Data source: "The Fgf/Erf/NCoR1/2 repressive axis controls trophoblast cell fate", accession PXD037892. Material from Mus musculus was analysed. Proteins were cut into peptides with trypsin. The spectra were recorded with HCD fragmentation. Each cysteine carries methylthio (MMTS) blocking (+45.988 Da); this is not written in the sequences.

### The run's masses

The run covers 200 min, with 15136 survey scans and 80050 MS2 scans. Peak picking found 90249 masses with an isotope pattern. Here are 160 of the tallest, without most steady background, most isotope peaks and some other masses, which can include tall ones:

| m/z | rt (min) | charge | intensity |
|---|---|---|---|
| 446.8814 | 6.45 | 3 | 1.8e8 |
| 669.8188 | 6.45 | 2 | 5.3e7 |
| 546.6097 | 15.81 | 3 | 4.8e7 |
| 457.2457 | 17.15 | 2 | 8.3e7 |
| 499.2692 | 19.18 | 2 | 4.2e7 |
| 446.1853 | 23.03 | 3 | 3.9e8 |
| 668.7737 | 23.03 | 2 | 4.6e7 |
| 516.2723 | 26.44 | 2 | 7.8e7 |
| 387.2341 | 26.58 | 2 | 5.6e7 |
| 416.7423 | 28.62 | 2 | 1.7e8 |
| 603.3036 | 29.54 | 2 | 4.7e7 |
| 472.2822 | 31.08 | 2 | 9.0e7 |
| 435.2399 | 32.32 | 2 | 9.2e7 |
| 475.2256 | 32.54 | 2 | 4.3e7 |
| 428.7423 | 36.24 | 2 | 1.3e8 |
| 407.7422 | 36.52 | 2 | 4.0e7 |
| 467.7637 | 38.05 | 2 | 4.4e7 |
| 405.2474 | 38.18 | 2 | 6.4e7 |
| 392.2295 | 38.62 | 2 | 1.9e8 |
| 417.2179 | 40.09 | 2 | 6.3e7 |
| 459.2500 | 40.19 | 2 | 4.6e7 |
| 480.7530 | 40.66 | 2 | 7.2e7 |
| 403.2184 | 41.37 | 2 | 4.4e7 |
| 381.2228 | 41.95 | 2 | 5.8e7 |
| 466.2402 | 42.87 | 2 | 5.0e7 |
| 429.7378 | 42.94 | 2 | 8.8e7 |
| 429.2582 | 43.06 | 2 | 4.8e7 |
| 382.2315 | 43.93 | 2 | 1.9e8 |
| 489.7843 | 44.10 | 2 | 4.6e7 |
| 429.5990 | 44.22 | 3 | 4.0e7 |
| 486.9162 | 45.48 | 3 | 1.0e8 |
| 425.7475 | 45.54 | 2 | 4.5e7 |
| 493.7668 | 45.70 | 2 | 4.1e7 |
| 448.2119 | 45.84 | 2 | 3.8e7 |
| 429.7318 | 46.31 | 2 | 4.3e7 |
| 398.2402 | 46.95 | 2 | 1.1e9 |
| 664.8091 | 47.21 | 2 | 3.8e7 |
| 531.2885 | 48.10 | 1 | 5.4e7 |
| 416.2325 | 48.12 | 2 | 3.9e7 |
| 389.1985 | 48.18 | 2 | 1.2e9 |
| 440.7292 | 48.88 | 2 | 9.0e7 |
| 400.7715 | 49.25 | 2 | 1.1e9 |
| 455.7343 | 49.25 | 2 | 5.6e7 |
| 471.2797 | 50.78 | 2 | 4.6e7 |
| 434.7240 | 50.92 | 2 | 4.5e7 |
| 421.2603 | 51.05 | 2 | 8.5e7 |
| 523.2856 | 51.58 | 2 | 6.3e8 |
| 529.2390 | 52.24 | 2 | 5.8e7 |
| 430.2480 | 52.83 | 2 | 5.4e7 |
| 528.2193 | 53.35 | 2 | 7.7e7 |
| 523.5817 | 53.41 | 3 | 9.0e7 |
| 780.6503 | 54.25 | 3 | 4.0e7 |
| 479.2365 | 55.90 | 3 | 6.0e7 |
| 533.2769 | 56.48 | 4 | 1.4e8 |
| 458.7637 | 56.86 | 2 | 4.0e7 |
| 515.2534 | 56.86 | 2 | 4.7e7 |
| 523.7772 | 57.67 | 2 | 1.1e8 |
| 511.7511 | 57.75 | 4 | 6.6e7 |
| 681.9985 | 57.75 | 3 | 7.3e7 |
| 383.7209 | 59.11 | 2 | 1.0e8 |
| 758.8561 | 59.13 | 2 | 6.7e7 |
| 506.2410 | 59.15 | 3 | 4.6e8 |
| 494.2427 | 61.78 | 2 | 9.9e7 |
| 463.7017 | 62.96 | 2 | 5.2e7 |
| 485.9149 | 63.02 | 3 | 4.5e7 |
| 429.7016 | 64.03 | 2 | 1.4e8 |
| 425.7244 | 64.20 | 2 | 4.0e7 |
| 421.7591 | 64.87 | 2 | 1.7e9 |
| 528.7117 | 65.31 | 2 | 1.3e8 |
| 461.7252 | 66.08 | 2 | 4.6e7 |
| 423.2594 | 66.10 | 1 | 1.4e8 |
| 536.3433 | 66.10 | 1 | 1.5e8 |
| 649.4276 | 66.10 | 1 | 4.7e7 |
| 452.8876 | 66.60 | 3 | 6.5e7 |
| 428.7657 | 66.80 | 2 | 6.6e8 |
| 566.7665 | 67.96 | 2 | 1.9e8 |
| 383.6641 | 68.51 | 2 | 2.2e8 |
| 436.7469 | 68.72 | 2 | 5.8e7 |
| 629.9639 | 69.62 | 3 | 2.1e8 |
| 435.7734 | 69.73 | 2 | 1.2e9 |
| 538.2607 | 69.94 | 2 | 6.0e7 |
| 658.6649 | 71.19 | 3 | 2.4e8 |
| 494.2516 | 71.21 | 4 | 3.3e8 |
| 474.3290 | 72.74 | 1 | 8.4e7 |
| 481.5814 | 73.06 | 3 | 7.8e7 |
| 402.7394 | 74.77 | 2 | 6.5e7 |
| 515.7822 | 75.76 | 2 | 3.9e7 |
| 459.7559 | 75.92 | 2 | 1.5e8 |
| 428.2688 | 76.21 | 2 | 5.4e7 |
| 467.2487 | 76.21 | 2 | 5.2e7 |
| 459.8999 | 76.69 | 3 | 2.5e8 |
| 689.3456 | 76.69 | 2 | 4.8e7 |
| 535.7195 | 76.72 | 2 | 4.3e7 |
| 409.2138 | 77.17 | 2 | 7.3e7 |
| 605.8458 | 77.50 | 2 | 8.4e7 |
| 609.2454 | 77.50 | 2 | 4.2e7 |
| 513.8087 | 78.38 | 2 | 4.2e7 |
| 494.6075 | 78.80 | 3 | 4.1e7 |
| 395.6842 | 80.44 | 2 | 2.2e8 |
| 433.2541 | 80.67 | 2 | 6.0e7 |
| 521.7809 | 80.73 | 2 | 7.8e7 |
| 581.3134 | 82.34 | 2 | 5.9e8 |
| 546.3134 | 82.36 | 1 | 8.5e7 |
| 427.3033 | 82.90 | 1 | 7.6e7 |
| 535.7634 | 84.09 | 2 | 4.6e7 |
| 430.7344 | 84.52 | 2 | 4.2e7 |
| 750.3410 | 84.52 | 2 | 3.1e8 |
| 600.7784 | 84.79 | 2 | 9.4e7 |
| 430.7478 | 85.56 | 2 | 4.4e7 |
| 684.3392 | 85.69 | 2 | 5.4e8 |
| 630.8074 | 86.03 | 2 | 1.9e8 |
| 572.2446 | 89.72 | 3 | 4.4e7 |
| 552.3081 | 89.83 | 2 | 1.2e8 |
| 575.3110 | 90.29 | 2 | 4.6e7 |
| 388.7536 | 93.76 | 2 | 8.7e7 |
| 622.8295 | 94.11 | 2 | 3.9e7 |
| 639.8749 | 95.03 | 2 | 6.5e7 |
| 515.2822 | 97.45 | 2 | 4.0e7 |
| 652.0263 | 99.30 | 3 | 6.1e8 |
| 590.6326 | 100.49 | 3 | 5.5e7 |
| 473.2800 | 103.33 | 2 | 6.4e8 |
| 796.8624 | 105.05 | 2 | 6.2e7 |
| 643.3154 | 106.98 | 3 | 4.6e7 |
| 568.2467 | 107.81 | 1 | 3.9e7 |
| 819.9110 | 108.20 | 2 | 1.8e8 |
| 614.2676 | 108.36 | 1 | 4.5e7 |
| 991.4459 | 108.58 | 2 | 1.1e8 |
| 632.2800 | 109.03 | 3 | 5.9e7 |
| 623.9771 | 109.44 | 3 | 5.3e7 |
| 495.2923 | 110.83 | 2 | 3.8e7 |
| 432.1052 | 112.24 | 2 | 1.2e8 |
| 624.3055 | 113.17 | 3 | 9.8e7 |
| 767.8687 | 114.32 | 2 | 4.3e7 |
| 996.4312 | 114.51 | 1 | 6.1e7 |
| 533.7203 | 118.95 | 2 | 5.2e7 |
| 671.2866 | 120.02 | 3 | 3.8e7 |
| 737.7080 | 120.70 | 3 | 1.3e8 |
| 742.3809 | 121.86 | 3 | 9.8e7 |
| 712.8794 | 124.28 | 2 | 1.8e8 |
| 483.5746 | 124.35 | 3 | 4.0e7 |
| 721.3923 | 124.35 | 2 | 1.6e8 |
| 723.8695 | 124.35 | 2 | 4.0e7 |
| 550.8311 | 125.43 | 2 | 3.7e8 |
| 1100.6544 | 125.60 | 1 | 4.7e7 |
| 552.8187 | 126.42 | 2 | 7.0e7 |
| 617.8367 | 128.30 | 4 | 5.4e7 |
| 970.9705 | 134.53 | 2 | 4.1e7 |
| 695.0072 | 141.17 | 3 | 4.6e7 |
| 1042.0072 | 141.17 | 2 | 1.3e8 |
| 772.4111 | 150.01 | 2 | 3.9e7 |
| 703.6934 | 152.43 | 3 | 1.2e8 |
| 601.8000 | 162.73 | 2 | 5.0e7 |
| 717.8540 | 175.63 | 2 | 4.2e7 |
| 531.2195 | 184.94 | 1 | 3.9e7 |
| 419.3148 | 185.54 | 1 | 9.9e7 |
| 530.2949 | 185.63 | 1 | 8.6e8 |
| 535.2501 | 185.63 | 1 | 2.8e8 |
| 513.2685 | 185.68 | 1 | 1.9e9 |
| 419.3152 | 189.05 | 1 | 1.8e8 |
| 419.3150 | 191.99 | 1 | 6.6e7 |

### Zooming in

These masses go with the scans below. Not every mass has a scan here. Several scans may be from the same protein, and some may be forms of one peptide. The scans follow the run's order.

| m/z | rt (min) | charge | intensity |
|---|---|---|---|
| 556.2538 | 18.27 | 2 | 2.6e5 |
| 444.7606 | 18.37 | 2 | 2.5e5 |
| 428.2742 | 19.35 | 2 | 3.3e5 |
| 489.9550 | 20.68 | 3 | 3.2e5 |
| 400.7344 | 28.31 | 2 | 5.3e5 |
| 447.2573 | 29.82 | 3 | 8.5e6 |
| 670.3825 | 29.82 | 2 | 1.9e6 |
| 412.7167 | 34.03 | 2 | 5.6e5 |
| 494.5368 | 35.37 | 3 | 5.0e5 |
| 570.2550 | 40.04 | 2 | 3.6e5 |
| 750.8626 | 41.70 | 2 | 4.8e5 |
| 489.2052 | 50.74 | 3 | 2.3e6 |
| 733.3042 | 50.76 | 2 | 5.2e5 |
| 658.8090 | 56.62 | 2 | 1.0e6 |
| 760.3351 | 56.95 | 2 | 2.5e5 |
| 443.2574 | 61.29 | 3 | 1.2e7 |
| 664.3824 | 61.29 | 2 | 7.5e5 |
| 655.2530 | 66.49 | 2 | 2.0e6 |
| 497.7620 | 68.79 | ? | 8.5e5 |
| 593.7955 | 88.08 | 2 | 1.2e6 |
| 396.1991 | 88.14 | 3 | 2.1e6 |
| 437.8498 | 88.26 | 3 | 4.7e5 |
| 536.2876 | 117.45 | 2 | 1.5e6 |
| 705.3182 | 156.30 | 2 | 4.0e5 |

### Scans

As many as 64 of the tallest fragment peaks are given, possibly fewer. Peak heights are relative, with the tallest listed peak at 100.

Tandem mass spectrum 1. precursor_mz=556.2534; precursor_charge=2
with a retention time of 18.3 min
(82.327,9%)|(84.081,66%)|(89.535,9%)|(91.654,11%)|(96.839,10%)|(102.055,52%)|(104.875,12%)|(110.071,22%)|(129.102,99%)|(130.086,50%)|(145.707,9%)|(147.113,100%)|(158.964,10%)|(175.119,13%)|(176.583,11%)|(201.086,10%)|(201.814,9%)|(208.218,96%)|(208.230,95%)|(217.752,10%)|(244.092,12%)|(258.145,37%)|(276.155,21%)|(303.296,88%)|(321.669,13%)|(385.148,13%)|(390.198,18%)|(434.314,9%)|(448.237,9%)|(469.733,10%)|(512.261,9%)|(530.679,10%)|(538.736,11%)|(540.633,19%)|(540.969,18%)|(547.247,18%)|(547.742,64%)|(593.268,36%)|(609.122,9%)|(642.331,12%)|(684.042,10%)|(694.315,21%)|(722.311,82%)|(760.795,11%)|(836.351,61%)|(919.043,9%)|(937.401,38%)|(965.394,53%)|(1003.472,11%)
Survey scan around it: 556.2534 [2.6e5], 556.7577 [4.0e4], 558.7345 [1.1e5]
Peptide: RDSFSENEK
Confidence in the match: 95%
Alternative assignments: nothing close
Source protein: Pre-mRNA-splicing factor CWC22 homolog (Cwc22, Q8C5N3)
Labelled peaks: 147.113 is y1, 129.102 is y1-18, 722.311 is b6, 84.081 is immonium K-17, 547.742 is parent-17(2+), 836.351 is b7, 965.394 is b8, 102.055 is immonium E, 130.086 is y1-17, 937.401 is a8, 258.145 is y2-18, 593.268 is b5, 276.155 is y2, 694.315 is a6, 390.198 is y3, 547.247 is parent-18(2+), 244.092 is int(EN)

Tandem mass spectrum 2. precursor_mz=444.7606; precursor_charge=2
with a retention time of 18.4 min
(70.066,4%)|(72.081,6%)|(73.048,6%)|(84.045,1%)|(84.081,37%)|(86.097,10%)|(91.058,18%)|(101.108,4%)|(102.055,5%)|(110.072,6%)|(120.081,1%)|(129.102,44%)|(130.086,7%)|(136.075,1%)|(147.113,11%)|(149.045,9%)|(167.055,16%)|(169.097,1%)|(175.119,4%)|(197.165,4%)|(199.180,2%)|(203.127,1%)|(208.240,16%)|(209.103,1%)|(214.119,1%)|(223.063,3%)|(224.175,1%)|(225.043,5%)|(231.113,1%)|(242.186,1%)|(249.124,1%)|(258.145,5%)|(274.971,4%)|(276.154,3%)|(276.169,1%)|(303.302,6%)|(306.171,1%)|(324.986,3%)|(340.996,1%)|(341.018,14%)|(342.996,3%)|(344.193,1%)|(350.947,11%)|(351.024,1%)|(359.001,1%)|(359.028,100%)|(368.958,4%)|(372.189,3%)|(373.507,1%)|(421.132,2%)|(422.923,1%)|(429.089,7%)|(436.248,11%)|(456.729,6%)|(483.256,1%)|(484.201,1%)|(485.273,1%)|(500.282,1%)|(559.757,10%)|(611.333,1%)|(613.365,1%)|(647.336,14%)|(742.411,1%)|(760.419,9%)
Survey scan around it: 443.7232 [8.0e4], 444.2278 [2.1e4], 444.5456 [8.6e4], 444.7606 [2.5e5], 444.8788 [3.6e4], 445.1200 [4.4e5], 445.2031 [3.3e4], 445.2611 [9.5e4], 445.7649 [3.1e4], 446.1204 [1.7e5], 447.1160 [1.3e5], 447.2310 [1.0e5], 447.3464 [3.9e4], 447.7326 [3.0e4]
Peptide: KLGSNIEK
Confidence in the match: 95%
Alternative assignments: nothing close
Source protein: Spermatogenesis-associated serine-rich protein 2 (Spats2, Q8K1N4)
Labelled peaks: 129.102 is y1-18, 84.081 is immonium K-17, 647.336 is y6, 436.248 is parent-17(2+), 147.113 is y1, 86.097 is immonium L/I, 760.419 is y7, 130.086 is y1-17, 258.145 is y2-18, 102.055 is immonium E, 101.108 is a1, 276.154 is y2, 224.175 is b2-18, 613.365 is b6, 483.256 is b5-17, 242.186 is b2, 500.282 is b5, 84.045 is immonium E-18, 485.273 is y4-18, 742.411 is b7

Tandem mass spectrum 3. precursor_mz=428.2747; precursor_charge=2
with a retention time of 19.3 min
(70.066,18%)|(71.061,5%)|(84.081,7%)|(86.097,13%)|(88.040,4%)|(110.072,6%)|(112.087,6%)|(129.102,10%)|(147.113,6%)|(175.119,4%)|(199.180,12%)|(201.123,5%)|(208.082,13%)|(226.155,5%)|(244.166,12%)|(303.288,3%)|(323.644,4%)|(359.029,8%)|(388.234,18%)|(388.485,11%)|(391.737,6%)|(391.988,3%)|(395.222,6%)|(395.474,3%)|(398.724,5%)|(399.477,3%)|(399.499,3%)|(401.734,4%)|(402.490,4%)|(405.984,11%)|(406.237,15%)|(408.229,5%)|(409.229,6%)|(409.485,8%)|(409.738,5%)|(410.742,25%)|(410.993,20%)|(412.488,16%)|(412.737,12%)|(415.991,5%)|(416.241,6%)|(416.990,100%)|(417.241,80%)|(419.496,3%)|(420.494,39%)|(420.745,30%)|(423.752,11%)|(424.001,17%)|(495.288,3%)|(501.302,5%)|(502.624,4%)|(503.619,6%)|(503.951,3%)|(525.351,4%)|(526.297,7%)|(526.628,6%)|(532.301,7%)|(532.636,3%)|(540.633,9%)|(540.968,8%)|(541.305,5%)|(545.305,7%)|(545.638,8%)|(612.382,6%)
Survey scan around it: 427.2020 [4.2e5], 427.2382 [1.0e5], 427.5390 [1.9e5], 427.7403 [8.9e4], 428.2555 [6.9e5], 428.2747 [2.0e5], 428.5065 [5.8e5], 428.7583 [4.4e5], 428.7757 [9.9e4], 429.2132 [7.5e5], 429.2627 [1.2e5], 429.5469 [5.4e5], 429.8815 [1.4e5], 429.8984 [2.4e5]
Peptide: RAVVVSPK
Confidence in the match: 90%
Alternative assignments: nothing close
Source protein: Cyclin-K (Ccnk, O88874)
Labelled peaks: 70.066 is immonium P, 244.166 is y2, 129.102 is y1-18, 84.081 is immonium K-17, 147.113 is y1, 612.382 is b6, 112.087 is immonium R-17, 226.155 is y2-18, 525.351 is b5

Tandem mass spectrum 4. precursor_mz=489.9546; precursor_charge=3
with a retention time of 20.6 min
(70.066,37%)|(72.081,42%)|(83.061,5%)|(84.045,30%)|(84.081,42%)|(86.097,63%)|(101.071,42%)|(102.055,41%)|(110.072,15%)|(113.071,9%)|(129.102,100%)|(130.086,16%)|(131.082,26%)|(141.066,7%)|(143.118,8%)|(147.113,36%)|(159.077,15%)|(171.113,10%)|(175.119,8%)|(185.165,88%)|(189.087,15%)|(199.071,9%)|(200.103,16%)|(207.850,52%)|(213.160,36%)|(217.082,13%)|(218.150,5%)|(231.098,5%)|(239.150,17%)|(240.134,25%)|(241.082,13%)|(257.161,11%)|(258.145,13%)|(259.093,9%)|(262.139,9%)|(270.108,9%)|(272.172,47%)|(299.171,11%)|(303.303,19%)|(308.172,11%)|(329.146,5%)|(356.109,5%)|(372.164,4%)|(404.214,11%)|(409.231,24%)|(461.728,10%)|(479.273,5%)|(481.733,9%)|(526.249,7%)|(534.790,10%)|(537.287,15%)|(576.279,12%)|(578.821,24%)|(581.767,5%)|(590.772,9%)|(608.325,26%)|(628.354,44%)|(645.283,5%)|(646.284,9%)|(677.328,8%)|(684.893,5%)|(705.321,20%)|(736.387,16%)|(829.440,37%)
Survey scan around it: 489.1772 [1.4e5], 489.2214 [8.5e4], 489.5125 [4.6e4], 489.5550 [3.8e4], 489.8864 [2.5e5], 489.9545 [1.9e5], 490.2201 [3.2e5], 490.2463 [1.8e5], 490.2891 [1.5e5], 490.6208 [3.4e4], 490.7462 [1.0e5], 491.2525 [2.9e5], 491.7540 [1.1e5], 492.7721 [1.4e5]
Peptide: VIVAQKPEAEQKK
Confidence in the match: 99%
Alternative assignments: nothing close
Source protein: Pre-mRNA-splicing factor CWC22 homolog (Cwc22, Q8C5N3)
Labelled peaks: 129.102 is y1-18, 185.165 is a2, 86.097 is immonium L/I, 628.354 is y11(2+), 72.081 is immonium V, 101.071 is immonium Q, 84.081 is immonium K-17, 102.055 is immonium E, 829.440 is y7, 70.066 is immonium P, 147.113 is y1, 213.160 is b2, 84.045 is immonium E-18, 578.821 is y10(2+), 130.086 is y1-17, 258.145 is y4-17(2+), 299.171 is int(VAQ), 534.790 is y9-17(2+), 684.893 is y12(2+), 479.273 is y8(2+), 329.146 is int(AEQ)
Looks chimeric with: ASEEEDAQAQHPR (3+), giving 159.077 is b2, 175.119 is y1, 272.172 is y2, 409.231 is y3, 537.287 is y4, 608.325 is y5, 736.387 is y6

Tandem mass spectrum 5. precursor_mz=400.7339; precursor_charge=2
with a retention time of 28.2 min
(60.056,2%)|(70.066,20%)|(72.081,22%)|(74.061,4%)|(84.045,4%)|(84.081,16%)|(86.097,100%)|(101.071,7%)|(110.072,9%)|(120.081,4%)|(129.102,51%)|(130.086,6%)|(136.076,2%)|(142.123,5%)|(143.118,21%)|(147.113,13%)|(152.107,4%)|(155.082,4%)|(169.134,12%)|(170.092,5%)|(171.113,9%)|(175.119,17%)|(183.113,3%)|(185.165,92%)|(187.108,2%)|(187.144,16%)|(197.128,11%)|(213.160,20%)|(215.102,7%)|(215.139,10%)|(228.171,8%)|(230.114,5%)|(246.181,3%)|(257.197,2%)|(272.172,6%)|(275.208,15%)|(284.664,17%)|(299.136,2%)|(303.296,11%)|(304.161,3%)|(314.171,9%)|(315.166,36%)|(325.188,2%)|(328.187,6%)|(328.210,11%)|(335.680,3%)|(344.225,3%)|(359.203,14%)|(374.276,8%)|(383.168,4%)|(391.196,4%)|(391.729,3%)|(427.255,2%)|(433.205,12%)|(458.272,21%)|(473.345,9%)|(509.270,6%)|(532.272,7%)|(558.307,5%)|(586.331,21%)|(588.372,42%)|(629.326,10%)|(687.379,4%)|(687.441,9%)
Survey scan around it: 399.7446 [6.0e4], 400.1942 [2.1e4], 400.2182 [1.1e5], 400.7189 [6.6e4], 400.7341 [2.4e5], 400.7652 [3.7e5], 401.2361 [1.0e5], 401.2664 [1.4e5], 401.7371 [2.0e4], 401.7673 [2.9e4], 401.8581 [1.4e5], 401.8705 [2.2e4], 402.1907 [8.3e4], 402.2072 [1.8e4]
Peptide: LTQVSPR
Confidence in the match: 99%
Alternative assignments: nothing close
Source protein: Pre-mRNA-splicing factor CWC22 homolog (Cwc22, Q8C5N3)
Labelled peaks: 86.097 is immonium L/I, 315.166 is int(QVS), 72.081 is immonium V, 458.272 is y4, 586.331 is y5, 70.066 is immonium P, 284.664 is y5-18(2+), 175.119 is y1, 187.144 is a2, 359.203 is y3, 197.128 is b2-18, 215.139 is b2, 101.071 is immonium Q, 272.172 is y2, 84.045 is immonium Q-17, 687.379 is y6, 74.061 is immonium T, 335.680 is y6-17(2+), 391.729 is parent-18(2+), 325.188 is b3-18
Looks chimeric with: LVDVVKK (2+), giving 147.113 is y1, 213.160 is b2, 275.208 is y2, 328.187 is b3, 374.276 is y3, 427.255 is b4, 473.345 is y4, 588.372 is y5, 687.441 is y6

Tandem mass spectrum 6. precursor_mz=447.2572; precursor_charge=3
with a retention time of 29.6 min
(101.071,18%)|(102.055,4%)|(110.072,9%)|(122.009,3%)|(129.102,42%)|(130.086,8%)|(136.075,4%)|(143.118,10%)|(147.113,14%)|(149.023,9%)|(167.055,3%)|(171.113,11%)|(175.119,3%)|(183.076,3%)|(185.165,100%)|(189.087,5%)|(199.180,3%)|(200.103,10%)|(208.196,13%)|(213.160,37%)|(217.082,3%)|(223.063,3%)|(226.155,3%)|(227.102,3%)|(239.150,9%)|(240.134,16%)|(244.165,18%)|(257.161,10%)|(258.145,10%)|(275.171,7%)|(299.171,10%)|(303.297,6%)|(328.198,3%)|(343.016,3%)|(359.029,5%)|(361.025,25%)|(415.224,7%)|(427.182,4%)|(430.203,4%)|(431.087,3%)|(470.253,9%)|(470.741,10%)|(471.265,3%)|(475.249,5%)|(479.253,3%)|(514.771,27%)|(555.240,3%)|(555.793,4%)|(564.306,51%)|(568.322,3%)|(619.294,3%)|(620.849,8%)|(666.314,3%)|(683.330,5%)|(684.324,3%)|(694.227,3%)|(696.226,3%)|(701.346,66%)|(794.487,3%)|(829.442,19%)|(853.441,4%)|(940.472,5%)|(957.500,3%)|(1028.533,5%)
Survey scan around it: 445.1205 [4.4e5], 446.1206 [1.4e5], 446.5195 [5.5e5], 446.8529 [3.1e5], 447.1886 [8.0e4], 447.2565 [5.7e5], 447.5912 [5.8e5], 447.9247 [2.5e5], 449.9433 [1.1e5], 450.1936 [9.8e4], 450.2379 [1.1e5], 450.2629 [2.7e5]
Compared with scan 4, the neutral mass is about 128.09 Da lighter. The peaks in common include scan 4's b2 and y1. Shifted by that mass, divided by the ion's charge: scan 4's y7 to 701.346 (y6 here), y8(2+) to 415.224 (y7(2+) here), y10(2+) to 514.771 (y9(2+) here), y11(2+) to 564.306 (y10(2+) here), y12(2+) to 620.849 (y11(2+) here).
Peptide: VIVAQKPEAEQK
Confidence in the match: 99%
Alternative assignments: nothing close
Source protein: Pre-mRNA-splicing factor CWC22 homolog (Cwc22, Q8C5N3)
Labelled peaks: 185.165 is a2, 701.346 is y6, 564.306 is y10(2+), 129.102 is y1-18, 213.160 is b2, 514.771 is y9(2+), 829.442 is y7, 101.071 is immonium Q, 147.113 is y1, 171.113 is int(VA), 200.103 is int(AQ), 143.118 is int(VA-28), 299.171 is int(VAQ), 258.145 is y2-17, 257.161 is y2-18, 470.741 is y8-17(2+), 470.253 is y8-18(2+), 620.849 is y11(2+), 130.086 is y1-17, 415.224 is y7(2+), 275.171 is y2, 1028.533 is y9, 683.330 is y6-18, 940.472 is y8-17, 475.249 is y4, 102.055 is immonium E, 555.793 is y10-17(2+), 427.182 is int(PEAE), 227.102 is int(PE), 684.324 is y6-17, 957.500 is y8, 479.253 is y8(2+), 555.240 is int(PEAEQ), 328.198 is int(AQK), 226.155 is int(KP)

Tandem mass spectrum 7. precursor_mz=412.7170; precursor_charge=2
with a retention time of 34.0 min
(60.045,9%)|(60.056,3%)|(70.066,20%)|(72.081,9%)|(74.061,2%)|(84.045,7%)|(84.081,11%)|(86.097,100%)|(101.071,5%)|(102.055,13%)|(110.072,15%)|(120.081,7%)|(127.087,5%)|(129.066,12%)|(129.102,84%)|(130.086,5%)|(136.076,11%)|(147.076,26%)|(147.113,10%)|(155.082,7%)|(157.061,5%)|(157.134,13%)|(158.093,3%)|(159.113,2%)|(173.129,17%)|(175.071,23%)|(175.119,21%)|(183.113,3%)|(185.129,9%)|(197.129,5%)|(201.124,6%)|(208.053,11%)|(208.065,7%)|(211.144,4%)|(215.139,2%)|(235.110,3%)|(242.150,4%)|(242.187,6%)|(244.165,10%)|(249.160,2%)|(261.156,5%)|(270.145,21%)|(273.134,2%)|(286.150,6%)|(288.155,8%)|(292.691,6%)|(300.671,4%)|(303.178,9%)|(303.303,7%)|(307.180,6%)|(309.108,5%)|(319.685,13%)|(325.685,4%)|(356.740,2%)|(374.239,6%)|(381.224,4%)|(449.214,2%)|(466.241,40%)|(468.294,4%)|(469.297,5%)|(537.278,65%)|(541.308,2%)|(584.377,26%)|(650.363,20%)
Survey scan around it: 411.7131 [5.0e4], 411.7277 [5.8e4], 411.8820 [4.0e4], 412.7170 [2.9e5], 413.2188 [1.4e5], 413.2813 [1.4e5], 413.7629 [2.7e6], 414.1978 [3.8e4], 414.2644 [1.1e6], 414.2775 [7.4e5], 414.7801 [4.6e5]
Peptide: SSLAYQR
Confidence in the match: 99%
Alternative assignments: nothing close
Source protein: Pre-mRNA-splicing factor CWC22 homolog (Cwc22, Q8C5N3)
Labelled peaks: 86.097 is immonium L/I, 537.278 is y4, 466.241 is y3, 147.076 is a2, 175.071 is b2, 175.119 is y1, 270.145 is b3-18, 650.363 is y5, 173.129 is int(SL-28), 157.134 is int(LA-28), 136.076 is immonium Y, 185.129 is int(LA), 303.178 is y2, 60.045 is a1, 288.155 is b3, 84.045 is immonium Q-17, 201.124 is int(SL), 286.150 is y2-17, 157.061 is b2-18, 101.071 is immonium Q, 325.685 is y5(2+), 235.110 is int(AY), 183.113 is int(SL-18), 158.093 is y1-17, 449.214 is y3-17

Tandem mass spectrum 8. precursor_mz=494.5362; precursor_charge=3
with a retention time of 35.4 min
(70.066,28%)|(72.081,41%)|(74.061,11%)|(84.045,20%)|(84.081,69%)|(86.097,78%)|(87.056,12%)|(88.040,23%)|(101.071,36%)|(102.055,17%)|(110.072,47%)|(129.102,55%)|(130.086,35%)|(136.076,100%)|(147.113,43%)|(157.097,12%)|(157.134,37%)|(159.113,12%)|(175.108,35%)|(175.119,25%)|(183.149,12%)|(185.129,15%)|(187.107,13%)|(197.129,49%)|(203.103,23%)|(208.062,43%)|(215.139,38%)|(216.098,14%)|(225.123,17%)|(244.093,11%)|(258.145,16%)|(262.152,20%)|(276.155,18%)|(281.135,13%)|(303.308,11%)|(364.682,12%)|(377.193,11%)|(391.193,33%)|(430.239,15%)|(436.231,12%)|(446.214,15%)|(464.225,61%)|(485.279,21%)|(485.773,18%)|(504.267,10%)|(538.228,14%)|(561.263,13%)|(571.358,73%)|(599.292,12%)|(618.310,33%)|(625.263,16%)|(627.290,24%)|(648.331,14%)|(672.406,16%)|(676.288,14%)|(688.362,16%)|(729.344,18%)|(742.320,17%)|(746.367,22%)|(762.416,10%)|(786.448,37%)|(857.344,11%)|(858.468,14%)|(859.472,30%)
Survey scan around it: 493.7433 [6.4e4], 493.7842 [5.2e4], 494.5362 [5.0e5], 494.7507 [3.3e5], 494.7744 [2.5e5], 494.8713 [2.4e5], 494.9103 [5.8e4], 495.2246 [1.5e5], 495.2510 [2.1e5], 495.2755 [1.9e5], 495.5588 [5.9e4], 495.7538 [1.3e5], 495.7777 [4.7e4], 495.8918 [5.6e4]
Peptide: RGYSYDDSM[+15.9949]ESR
Confidence in the match: 99%
Alternative assignments: nothing close
Source protein: Pre-mRNA-splicing factor CWC22 homolog (Cwc22, Q8C5N3)
Labelled peaks: 136.076 is immonium Y, 464.225 is b4, 391.193 is y3, 175.119 is y1, 627.290 is b5, 88.040 is immonium D, 84.045 is immonium E-18, 262.152 is y2, 102.055 is immonium E, 742.320 is b6, 625.263 is y5, 446.214 is b4-18, 538.228 is y4, 676.288 is y6-64, 561.263 is y5-64, 436.231 is a4, 599.292 is a5, 857.344 is b7, 377.193 is b3

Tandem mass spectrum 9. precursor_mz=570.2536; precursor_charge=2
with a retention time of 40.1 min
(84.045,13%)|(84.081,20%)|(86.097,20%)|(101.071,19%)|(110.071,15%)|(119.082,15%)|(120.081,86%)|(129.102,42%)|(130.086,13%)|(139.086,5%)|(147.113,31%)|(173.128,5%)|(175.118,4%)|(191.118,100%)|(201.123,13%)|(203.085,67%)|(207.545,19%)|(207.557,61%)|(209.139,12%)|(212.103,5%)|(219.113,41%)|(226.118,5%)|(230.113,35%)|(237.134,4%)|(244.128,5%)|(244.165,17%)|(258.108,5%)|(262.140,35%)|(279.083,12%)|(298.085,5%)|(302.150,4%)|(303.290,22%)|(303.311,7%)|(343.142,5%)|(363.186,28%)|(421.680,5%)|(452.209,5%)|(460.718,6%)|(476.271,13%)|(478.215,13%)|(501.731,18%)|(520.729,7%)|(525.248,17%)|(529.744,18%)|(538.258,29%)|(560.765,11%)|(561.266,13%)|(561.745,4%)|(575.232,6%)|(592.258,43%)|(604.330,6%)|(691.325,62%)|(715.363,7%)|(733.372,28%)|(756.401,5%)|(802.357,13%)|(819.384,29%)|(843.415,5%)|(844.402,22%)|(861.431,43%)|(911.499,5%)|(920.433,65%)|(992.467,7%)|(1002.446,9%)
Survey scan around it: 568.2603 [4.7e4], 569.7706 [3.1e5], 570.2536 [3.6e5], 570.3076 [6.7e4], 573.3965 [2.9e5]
Peptide: M[+15.9949]MQEQITDK
Confidence in the match: 80%
Alternative assignments: MM[+15.9949]QEQITDK (confidence 10%)
Source protein: Pre-mRNA-splicing factor CWC22 homolog (Cwc22, Q8C5N3)
Labelled peaks (first sequence): 861.431 is y7, 129.102 is y1-18, 262.140 is y2, 147.113 is y1, 538.258 is parent-64(2+), 363.186 is y3, 733.372 is y6, 844.402 is y7-17, 86.097 is immonium L/I, 84.081 is immonium K-17, 101.071 is immonium Q, 84.045 is immonium E-18, 130.086 is y1-17, 476.271 is y4, 279.083 is b2, 992.467 is y8, 715.363 is y6-18, 604.330 is y5, 343.142 is b3-64, 244.128 is y2-18, 843.415 is y7-18, 561.745 is parent-17(2+)

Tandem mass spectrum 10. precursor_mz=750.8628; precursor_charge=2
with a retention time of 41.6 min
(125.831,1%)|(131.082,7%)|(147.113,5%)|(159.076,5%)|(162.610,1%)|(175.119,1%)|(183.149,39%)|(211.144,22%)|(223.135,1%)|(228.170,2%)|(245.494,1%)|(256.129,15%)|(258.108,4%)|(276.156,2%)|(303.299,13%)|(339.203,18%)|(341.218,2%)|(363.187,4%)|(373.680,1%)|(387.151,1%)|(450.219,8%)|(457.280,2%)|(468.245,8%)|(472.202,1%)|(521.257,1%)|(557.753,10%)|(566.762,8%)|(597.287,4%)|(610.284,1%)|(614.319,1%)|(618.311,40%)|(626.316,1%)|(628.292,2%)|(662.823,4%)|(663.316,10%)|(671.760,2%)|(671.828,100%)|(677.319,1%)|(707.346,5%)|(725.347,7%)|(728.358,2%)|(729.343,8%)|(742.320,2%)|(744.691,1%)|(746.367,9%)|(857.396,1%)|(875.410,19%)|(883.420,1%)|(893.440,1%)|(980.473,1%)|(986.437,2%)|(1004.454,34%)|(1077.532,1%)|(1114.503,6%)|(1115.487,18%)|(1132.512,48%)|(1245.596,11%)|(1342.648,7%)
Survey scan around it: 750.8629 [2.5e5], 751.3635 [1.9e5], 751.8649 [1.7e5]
Peptide: SAPIQEEQPASSEK
Confidence in the match: 99%
Alternative assignments: nothing close
Source protein: Spermatogenesis-associated serine-rich protein 2 (Spats2, Q8K1N4)
Labelled peaks: 671.828 is y12(2+), 1132.512 is y10, 618.311 is y6, 183.149 is int(PI-28), 1004.454 is y9, 211.144 is int(PI), 875.410 is y8, 1115.487 is y10-17, 339.203 is int(PIQ), 256.129 is b3, 1245.596 is y11, 557.753 is y10-18(2+), 663.316 is y12-17(2+), 746.367 is y7, 729.343 is y7-17, 566.762 is y10(2+), 450.219 is y4, 468.245 is int(PIQE), 725.347 is int(PIQEEQ), 1342.648 is y12, 131.082 is a2, 1114.503 is y10-18, 159.076 is b2, 147.113 is y1, 707.346 is y13(2+), 363.187 is y3, 258.108 is int(QE), 597.287 is int(PIQEE), 662.823 is y12-18(2+), 276.156 is y2, 728.358 is y7-18, 986.437 is y9-18, 472.202 is int(PASSE), 883.420 is b8, 857.396 is y8-18, 387.151 is int(QEE), 521.257 is y5, 626.316 is b6, 980.473 is b9

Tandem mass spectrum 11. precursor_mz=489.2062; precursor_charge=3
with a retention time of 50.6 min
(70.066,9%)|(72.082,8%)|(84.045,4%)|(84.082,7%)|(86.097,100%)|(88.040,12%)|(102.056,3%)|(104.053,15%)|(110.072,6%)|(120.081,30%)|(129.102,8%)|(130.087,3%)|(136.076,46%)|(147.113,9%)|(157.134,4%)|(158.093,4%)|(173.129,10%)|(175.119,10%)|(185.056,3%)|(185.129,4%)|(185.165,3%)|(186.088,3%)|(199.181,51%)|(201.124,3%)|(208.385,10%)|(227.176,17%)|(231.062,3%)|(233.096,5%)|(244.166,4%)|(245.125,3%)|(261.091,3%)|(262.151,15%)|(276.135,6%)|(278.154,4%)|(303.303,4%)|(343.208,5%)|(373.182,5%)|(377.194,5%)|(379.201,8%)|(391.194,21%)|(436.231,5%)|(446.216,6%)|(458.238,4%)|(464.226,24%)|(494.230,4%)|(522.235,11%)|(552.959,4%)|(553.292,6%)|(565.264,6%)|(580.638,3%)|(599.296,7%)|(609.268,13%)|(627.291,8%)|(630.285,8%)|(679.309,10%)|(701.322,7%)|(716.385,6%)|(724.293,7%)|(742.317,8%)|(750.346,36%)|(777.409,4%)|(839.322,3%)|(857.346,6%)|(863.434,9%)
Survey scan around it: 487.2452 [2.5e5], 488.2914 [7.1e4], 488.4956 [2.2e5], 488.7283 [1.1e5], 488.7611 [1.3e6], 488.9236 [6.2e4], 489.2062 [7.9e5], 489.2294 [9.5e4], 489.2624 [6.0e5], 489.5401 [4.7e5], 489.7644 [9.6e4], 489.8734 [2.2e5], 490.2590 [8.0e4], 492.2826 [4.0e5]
Against scan 8, the neutral mass is about 15.99 Da lighter. Shared peaks include that scan's b3, b4, b5, b6, b7, y1, y2 and y3. Moved by the same mass: that scan's y4 to 522.235, y5 to 609.268.
Peptide: RGYSYDDSMESR
Confidence in the match: 99%
Alternative assignments: nothing close
Source protein: Pre-mRNA-splicing factor CWC22 homolog (Cwc22, Q8C5N3)
Labelled peaks: 136.076 is immonium Y, 464.226 is b4, 391.194 is y3, 262.151 is y2, 104.053 is immonium M, 609.268 is y5, 88.040 is immonium D, 522.235 is y4, 175.119 is y1, 627.291 is b5, 742.317 is b6, 724.293 is y6, 599.296 is a5, 446.216 is b4-18, 857.346 is b7, 377.194 is b3, 373.182 is y3-18, 436.231 is a4, 84.045 is immonium E-18, 158.093 is y1-17, 245.125 is y2-17, 102.056 is immonium E, 839.322 is y7

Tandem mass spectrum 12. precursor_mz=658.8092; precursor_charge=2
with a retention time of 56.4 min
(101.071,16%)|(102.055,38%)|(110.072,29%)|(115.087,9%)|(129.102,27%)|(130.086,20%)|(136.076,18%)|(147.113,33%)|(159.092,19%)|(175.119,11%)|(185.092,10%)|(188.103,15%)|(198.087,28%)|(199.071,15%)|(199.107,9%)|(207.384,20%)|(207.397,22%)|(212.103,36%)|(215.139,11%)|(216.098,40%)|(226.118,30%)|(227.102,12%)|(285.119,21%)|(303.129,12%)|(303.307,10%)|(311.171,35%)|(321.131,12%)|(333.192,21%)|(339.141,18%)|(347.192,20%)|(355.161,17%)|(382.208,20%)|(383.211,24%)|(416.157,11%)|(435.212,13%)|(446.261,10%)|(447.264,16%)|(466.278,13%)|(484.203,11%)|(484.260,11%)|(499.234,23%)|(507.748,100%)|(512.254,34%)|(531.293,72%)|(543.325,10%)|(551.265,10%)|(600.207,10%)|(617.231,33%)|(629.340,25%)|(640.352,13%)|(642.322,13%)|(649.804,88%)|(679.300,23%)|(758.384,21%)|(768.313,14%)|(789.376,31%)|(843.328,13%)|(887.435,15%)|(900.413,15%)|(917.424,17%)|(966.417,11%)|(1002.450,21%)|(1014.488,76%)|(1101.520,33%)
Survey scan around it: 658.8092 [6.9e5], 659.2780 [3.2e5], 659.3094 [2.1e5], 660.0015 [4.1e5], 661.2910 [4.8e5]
Peptide: QSSPQEEPTWK
Confidence in the match: 99%
Alternative assignments: nothing close
Source protein: Pre-mRNA-splicing factor CWC22 homolog (Cwc22, Q8C5N3)
Labelled peaks: 507.748 is y8(2+), 649.804 is parent-18(2+), 1014.488 is y8, 531.293 is y4, 216.098 is b2, 102.055 is immonium E, 147.113 is y1, 1101.520 is y9, 789.376 is y6, 226.118 is int(PQ), 198.087 is b2-18, 129.102 is y1-18, 499.234 is y8-17(2+), 285.119 is b3-18, 333.192 is y2, 130.086 is y1-17, 159.092 is immonium W, 355.161 is int(PQE), 101.071 is a1, 199.071 is b2-17, 188.103 is a2, 900.413 is y7-17, 768.313 is b7-18, 642.322 is y5-18, 303.129 is b3, 227.102 is int(EP), 484.203 is int(PQEE), 966.417 is b9-18, 551.265 is y9(2+), 185.092 is int(SP), 199.107 is int(PT)

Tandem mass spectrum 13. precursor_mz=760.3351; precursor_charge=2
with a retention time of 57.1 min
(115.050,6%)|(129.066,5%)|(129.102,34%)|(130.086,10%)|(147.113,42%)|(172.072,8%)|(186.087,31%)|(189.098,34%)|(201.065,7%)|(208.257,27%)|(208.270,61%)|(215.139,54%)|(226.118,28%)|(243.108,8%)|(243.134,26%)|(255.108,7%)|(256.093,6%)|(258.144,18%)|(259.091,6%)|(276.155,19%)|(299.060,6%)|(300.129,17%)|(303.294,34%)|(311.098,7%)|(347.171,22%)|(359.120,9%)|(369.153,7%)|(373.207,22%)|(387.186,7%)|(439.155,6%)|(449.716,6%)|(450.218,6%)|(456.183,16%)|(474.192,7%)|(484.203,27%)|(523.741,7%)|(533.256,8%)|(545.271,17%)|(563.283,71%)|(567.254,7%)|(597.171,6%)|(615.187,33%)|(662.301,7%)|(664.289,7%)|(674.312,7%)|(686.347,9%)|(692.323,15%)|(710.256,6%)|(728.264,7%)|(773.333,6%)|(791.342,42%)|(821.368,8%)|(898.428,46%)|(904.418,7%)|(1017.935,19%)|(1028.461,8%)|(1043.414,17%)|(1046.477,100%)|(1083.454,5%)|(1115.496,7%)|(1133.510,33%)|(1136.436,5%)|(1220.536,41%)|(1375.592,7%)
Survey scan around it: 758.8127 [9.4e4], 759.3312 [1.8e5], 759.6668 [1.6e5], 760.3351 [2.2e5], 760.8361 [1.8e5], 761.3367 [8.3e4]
Peptide: GGGQSSPQEEPTW[+31.9898]K
Confidence in the match: 90%
Alternative assignments: nothing close
Source protein: Pre-mRNA-splicing factor CWC22 homolog (Cwc22, Q8C5N3)
Labelled peaks: 1046.477 is y8, 563.283 is y4, 147.113 is y1, 1220.536 is y10, 129.102 is y1-18, 1133.510 is y9, 484.203 is int(PQEE), 347.171 is y2-18, 545.271 is y4-18, 300.129 is b4, 456.183 is b6-18, 692.323 is y5, 130.086 is y1-17, 172.072 is b3, 243.108 is int(GGQ), 821.368 is y6, 1028.461 is y8-18, 567.254 is y9(2+), 523.741 is y8(2+), 1115.496 is y9-18, 369.153 is b5-18, 674.312 is y5-18, 474.192 is b6, 115.050 is b2

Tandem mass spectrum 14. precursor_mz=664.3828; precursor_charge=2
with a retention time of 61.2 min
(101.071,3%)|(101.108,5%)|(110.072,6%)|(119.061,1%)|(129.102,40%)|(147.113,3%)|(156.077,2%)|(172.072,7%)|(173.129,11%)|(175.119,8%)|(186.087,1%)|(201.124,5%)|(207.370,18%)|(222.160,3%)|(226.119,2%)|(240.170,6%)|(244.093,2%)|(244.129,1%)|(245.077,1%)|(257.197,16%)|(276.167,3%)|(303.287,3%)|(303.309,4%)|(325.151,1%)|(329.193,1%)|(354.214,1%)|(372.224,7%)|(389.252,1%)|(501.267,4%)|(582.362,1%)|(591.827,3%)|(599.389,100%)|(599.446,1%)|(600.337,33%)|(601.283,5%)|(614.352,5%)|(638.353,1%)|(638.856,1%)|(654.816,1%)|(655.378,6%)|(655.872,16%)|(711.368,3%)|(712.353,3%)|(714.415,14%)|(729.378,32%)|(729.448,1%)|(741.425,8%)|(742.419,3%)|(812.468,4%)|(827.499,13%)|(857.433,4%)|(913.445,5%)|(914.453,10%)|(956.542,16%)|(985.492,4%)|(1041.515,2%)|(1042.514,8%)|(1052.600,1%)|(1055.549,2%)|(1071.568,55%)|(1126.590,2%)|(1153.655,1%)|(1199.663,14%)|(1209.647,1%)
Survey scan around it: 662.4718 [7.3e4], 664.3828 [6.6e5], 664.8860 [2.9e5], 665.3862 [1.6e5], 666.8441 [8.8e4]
Peptide: KKDELDPLLTR
Confidence in the match: 99%
Alternative assignments: nothing close
Source protein: Pre-mRNA-splicing factor CWC22 homolog (Cwc22, Q8C5N3)
Labelled peaks: 599.389 is y5, 1071.568 is y9, 600.337 is y10(2+), 729.378 is b6, 655.872 is parent-17(2+), 956.542 is y8, 257.197 is b2, 1199.663 is y10, 714.415 is y6, 827.499 is y7, 175.119 is y1, 372.224 is b3, 240.170 is b2-17, 655.378 is parent-18(2+), 614.352 is b5, 101.108 is a1, 501.267 is b4, 711.368 is b6-18, 591.827 is y10-17(2+), 276.167 is y2, 712.353 is b6-17, 244.129 is int(KD), 245.077 is int(DE), 1052.600 is b9, 389.252 is y3, 354.214 is b3-18, 1153.655 is b10, 582.362 is y5-17

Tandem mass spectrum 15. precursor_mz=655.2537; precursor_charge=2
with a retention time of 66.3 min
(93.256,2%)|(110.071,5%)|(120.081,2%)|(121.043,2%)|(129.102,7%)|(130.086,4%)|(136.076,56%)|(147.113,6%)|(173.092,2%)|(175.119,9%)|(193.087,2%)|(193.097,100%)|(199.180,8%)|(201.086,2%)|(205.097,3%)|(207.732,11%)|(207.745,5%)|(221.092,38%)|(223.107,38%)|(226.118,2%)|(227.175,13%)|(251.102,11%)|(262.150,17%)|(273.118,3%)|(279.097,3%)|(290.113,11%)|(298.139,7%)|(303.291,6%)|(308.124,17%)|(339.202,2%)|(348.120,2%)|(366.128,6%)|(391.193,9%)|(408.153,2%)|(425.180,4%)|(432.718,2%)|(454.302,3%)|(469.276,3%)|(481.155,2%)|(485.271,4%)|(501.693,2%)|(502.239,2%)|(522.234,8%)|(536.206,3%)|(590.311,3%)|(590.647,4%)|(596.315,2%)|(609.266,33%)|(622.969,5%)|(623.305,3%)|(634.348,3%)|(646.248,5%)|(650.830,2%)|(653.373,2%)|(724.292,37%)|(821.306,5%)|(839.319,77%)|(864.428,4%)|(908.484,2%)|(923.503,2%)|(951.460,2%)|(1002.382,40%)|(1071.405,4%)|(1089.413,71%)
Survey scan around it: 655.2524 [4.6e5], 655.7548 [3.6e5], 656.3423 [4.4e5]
Compared with scan 11, the neutral mass is about 156.10 Da lighter. The peaks in common include scan 11's y1, y2, y3, y4, y5, y6 and y7. Shifted by that mass: scan 11's b3 to 221.092 (b2 here), b4 to 308.124 (b3 here).
Peptide: GYSYDDSMESR
Confidence in the match: 99%
Alternative assignments: nothing close
Source protein: Pre-mRNA-splicing factor CWC22 homolog (Cwc22, Q8C5N3)
Labelled peaks: 193.097 is a2, 839.319 is y7, 1089.413 is y9, 136.076 is immonium Y, 1002.382 is y8, 223.107 is int(YS-28), 221.092 is b2, 724.292 is y6, 609.266 is y5, 262.150 is y2, 308.124 is b3, 251.102 is int(YS), 290.113 is b3-18, 391.193 is y3, 175.119 is y1, 522.234 is y4, 366.128 is int(SYD), 646.248 is parent-18(2+), 821.306 is y7-18, 1071.405 is y9-18, 279.097 is int(YD), 536.206 is y9-18(2+), 348.120 is int(SME), 501.693 is y8(2+), 481.155 is int(SYDD)

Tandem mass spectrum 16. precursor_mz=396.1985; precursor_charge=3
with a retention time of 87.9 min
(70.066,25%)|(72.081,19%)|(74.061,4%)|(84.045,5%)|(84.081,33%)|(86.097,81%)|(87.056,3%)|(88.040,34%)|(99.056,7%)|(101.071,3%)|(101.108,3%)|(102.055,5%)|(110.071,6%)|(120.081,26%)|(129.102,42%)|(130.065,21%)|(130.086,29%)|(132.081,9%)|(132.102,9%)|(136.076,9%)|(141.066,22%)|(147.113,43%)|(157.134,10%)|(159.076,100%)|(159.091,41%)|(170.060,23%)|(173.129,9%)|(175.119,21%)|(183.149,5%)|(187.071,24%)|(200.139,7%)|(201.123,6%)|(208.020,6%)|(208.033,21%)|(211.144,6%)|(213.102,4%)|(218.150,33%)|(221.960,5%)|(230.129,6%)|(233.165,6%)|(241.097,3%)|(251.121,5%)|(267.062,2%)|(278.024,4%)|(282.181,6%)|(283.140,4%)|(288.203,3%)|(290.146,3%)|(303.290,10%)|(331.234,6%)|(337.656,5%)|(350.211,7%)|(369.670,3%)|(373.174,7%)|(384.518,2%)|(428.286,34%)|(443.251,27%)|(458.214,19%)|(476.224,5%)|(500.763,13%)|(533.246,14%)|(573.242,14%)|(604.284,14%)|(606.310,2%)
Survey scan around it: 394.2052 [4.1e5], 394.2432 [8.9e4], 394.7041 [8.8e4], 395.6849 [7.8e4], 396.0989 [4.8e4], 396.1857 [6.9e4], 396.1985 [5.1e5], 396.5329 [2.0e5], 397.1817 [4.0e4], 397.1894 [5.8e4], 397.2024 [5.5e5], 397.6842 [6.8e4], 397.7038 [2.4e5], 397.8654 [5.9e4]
Peptide: DADWRDPLAK
Confidence in the match: 99%
Alternative assignments: nothing close
Source protein: Pre-mRNA-splicing factor CWC22 homolog (Cwc22, Q8C5N3)
Labelled peaks: 159.076 is a2, 86.097 is immonium L/I, 147.113 is y1, 129.102 is y1-18, 159.091 is immonium W, 88.040 is a1, 428.286 is y4, 84.081 is immonium K-17, 218.150 is y2, 130.086 is y1-17, 443.251 is y7(2+), 70.066 is immonium P, 187.071 is b2, 458.214 is int(DWR), 573.242 is int(DWRD), 500.763 is y8(2+), 200.139 is y2-18, 350.211 is y6(2+), 201.123 is y2-17, 211.144 is int(PL), 331.234 is y3, 282.181 is int(PLA), 183.149 is int(PL-28), 476.224 is b8-18(2+), 74.061 is y1(2+), 101.108 is immonium K

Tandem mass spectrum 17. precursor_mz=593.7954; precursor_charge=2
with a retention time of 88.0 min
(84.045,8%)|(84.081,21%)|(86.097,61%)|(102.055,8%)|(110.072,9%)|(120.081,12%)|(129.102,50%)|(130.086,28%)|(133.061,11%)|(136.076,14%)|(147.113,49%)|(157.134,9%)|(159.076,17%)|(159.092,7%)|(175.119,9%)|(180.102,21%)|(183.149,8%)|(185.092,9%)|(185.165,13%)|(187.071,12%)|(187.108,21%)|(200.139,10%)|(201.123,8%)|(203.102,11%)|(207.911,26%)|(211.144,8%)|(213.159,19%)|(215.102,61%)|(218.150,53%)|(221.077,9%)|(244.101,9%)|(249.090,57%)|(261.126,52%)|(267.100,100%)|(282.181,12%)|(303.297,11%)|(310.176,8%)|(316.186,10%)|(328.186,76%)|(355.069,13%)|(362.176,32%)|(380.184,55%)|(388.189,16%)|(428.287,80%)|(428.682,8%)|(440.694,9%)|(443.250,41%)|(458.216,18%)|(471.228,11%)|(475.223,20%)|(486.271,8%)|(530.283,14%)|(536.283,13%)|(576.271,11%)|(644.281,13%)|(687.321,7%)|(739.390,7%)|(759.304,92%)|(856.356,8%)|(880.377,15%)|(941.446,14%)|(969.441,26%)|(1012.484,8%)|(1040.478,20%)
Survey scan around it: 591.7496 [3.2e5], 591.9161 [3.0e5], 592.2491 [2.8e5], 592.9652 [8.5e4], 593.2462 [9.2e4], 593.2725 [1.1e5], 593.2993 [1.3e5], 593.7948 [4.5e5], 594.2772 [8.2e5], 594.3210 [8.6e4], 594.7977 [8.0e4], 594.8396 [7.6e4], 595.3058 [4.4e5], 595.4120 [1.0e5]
Same neutral mass as scan 16, in a different charge state and at about the same time. The peaks in common include scan 16's b2, y1, y2, y4 and y7(2+).
Peptide: DADWRDPLAK
Confidence in the match: 99%
Alternative assignments: nothing close
Source protein: Pre-mRNA-splicing factor CWC22 homolog (Cwc22, Q8C5N3)
Labelled peaks: 759.304 is b6, 428.287 is y4, 86.097 is immonium L/I, 218.150 is y2, 129.102 is y1-18, 147.113 is y1, 443.250 is y7(2+), 130.086 is y1-17, 969.441 is b8, 84.081 is immonium K-17, 1040.478 is b9, 458.216 is int(DWR), 159.076 is a2, 941.446 is a8, 644.281 is b5, 536.283 is y9(2+), 282.181 is int(PLA), 187.071 is b2, 200.139 is y2-18, 428.682 is b7(2+), 201.123 is y2-17, 856.356 is b7, 1012.484 is a9, 159.092 is immonium W

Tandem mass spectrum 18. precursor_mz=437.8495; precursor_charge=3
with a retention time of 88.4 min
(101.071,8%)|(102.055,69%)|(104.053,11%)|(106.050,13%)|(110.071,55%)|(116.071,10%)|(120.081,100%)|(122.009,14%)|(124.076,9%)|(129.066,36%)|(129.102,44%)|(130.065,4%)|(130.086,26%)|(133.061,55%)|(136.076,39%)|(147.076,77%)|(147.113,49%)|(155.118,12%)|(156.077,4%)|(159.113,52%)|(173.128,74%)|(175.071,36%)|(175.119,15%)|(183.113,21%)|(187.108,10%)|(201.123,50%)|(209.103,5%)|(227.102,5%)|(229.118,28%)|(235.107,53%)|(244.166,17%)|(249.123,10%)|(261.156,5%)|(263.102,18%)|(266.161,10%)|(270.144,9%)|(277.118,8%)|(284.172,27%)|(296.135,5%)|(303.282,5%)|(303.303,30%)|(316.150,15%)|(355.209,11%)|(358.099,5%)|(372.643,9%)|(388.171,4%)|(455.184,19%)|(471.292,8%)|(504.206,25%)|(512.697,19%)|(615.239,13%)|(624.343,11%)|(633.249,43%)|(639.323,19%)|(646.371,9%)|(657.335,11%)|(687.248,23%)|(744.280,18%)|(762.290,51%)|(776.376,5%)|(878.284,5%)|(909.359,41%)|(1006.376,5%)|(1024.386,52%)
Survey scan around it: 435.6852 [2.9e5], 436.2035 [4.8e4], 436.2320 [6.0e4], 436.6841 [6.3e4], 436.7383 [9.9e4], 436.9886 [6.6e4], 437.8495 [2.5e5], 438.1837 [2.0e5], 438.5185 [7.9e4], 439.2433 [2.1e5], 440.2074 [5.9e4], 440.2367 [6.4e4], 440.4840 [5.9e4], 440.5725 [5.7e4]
Peptide: SSLDFEECAHK
Confidence in the match: 99%
Alternative assignments: nothing close
Source protein: Pre-mRNA-splicing factor CWC22 homolog (Cwc22, Q8C5N3)
Labelled peaks: 120.081 is immonium F, 147.076 is a2, 173.128 is int(SL-28), 102.055 is immonium E, 110.071 is immonium H, 235.107 is int(DF-28), 1024.386 is y8, 762.290 is y6, 201.123 is int(SL), 147.113 is y1, 129.102 is y1-18, 633.249 is y5, 909.359 is y7, 175.071 is b2, 229.118 is int(LD), 284.172 is y2, 130.086 is y1-17, 504.206 is y4, 183.113 is int(SL-18), 512.697 is y8(2+), 455.184 is y7(2+), 263.102 is int(DF), 744.280 is y6-18, 316.150 is int(SLD), 615.239 is y5-18, 355.209 is y3, 249.123 is int(FE-28), 266.161 is y2-18, 270.144 is b3-18, 372.643 is y6-18(2+), 277.118 is int(FE), 209.103 is int(AH), 358.099 is int(CAH), 1006.376 is y8-18

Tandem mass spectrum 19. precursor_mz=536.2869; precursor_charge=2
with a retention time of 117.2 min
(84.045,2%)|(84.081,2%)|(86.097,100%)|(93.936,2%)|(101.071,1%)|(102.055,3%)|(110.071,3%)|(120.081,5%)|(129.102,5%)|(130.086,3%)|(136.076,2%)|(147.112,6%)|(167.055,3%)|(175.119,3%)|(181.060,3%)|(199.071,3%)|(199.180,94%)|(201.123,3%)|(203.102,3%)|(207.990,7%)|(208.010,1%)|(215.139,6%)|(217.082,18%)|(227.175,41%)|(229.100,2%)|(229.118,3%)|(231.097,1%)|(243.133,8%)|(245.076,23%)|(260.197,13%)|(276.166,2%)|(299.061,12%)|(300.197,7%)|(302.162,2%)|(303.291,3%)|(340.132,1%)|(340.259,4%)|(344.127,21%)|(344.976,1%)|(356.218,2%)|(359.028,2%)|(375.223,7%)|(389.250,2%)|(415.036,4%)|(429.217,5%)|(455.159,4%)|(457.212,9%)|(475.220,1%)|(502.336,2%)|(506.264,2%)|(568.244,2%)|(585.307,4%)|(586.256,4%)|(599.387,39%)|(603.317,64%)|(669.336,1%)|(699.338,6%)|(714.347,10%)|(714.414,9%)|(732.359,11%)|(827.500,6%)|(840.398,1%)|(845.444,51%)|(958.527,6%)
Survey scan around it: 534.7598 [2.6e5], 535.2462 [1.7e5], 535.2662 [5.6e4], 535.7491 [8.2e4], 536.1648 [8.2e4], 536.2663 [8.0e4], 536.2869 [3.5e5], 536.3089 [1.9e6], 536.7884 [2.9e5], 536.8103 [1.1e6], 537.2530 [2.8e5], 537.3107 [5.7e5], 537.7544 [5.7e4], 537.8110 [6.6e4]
Relative to scan 14, the neutral mass is about 256.19 Da lighter. Recurring here: that scan's y1, y2, y3, y5, y6 and y7. Shifted by that mass: scan 14's b4 to 245.076 (b2 here).
Peptide: DELDPLLTR
Confidence in the match: 99%
Alternative assignments: nothing close
Source protein: Pre-mRNA-splicing factor CWC22 homolog (Cwc22, Q8C5N3)
Labelled peaks: 86.097 is immonium L/I, 599.387 is y5, 245.076 is b2, 217.082 is a2, 714.414 is y6, 300.197 is y5(2+), 827.500 is y7, 175.119 is y1, 102.055 is immonium E, 84.045 is immonium E-18, 389.250 is y3, 276.166 is y2, 502.336 is y4
Looks chimeric with: IILEPMDLK (2+), giving 147.112 is y1, 227.175 is b2, 260.197 is y2, 340.259 is b3, 375.223 is y3, 506.264 is y4, 603.317 is y5, 732.359 is y6, 845.444 is y7, 958.527 is y8

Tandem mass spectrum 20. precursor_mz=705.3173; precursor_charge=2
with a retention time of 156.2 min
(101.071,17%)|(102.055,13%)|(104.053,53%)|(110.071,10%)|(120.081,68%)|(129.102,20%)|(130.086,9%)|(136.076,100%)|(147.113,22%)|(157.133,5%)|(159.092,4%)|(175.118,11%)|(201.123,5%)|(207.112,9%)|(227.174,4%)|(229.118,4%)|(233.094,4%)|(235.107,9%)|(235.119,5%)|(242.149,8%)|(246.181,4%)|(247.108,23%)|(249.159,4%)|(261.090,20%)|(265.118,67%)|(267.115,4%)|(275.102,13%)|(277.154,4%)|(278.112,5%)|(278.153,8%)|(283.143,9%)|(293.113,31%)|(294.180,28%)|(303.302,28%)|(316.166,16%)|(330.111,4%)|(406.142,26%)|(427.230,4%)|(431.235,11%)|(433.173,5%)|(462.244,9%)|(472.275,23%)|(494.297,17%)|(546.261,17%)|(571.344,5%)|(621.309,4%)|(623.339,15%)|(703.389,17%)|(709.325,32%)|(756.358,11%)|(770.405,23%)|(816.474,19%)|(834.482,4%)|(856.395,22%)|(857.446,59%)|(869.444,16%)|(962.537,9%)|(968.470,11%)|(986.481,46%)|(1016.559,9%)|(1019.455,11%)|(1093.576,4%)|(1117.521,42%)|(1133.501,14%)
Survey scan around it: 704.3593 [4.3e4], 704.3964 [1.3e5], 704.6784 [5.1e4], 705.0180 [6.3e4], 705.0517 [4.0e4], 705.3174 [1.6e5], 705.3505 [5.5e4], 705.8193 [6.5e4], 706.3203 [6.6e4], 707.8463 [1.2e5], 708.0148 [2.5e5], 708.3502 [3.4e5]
Peptide: EYMESFESIFK
Confidence in the match: 99%
Alternative assignments: nothing close
Source protein: Pre-mRNA-splicing factor CWC22 homolog (Cwc22, Q8C5N3)
Labelled peaks: 136.076 is immonium Y, 120.081 is immonium F, 265.118 is a2, 857.446 is y7, 104.053 is immonium M, 986.481 is y8, 1117.521 is y9, 293.113 is b2, 294.180 is y2, 406.142 is b3-18, 770.405 is y6, 147.113 is y1, 261.090 is int(ME), 129.102 is y1-18, 494.297 is y4, 623.339 is y5, 102.055 is a1, 275.102 is b2-18, 968.470 is y8-18, 207.112 is int(SF-28), 235.107 is int(SF), 130.086 is y1-17, 201.123 is int(SI), 233.094 is int(ME-28), 277.154 is y2-17
Looks chimeric with: HPNILQLYNYFYDQQR (3+), giving 175.118 is y1, 235.119 is b2, 431.235 is y3, 462.244 is b4, 546.261 is y4, 703.389 is b6, 709.325 is y5, 816.474 is b7, 856.395 is y6, 1019.455 is y7, 1093.576 is b9, 1133.501 is y8

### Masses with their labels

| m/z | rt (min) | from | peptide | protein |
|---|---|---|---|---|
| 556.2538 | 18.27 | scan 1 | RDSFSENEK | Cwc22 |
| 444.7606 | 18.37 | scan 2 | KLGSNIEK | Spats2 |
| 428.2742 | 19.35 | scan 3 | RAVVVSPK | Ccnk |
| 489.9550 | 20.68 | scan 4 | VIVAQKPEAEQKK | Cwc22 |
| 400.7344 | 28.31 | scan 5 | LTQVSPR | Cwc22 |
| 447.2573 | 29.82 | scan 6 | VIVAQKPEAEQK | Cwc22 |
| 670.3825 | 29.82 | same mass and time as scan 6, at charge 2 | VIVAQKPEAEQK | Cwc22 |
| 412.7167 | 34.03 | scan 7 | SSLAYQR | Cwc22 |
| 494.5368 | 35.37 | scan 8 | RGYSYDDSM[+15.9949]ESR | Cwc22 |
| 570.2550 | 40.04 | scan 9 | M[+15.9949]MQEQITDK (site uncertain) | Cwc22 |
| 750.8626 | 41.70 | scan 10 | SAPIQEEQPASSEK | Spats2 |
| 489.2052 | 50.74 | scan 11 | RGYSYDDSMESR | Cwc22 |
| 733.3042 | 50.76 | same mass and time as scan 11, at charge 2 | RGYSYDDSMESR | Cwc22 |
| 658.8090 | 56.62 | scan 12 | QSSPQEEPTWK | Cwc22 |
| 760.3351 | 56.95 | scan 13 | GGGQSSPQEEPTW[+31.9898]K | Cwc22 |
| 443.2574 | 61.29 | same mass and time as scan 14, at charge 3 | KKDELDPLLTR | Cwc22 |
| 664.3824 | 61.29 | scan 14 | KKDELDPLLTR | Cwc22 |
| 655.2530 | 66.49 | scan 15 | GYSYDDSMESR | Cwc22 |
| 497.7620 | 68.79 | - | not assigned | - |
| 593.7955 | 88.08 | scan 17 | DADWRDPLAK | Cwc22 |
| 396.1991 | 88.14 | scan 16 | DADWRDPLAK | Cwc22 |
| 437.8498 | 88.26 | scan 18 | SSLDFEECAHK | Cwc22 |
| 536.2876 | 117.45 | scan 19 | DELDPLLTR | Cwc22 |
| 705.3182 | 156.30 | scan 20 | EYMESFESIFK | Cwc22 |

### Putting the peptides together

- Scans 1, 4, 5, 6, 7, 8, 9, 11, 12, 13, 14, 15, 16, 17, 18, 19 and 20: 15 peptides of Pre-mRNA-splicing factor CWC22 homolog (Cwc22, Q8C5N3). These scans cover residues 57-68, 101-114, 116-126, 139-154, 302-308, 464-474, 519-529, 652-664, 778-787 and 827-835 of its 908 residues.
- Scans 2 and 10: 2 peptides of Spermatogenesis-associated serine-rich protein 2 (Spats2, Q8K1N4). These scans cover residues 112-125 and 233-240 of its 545 residues.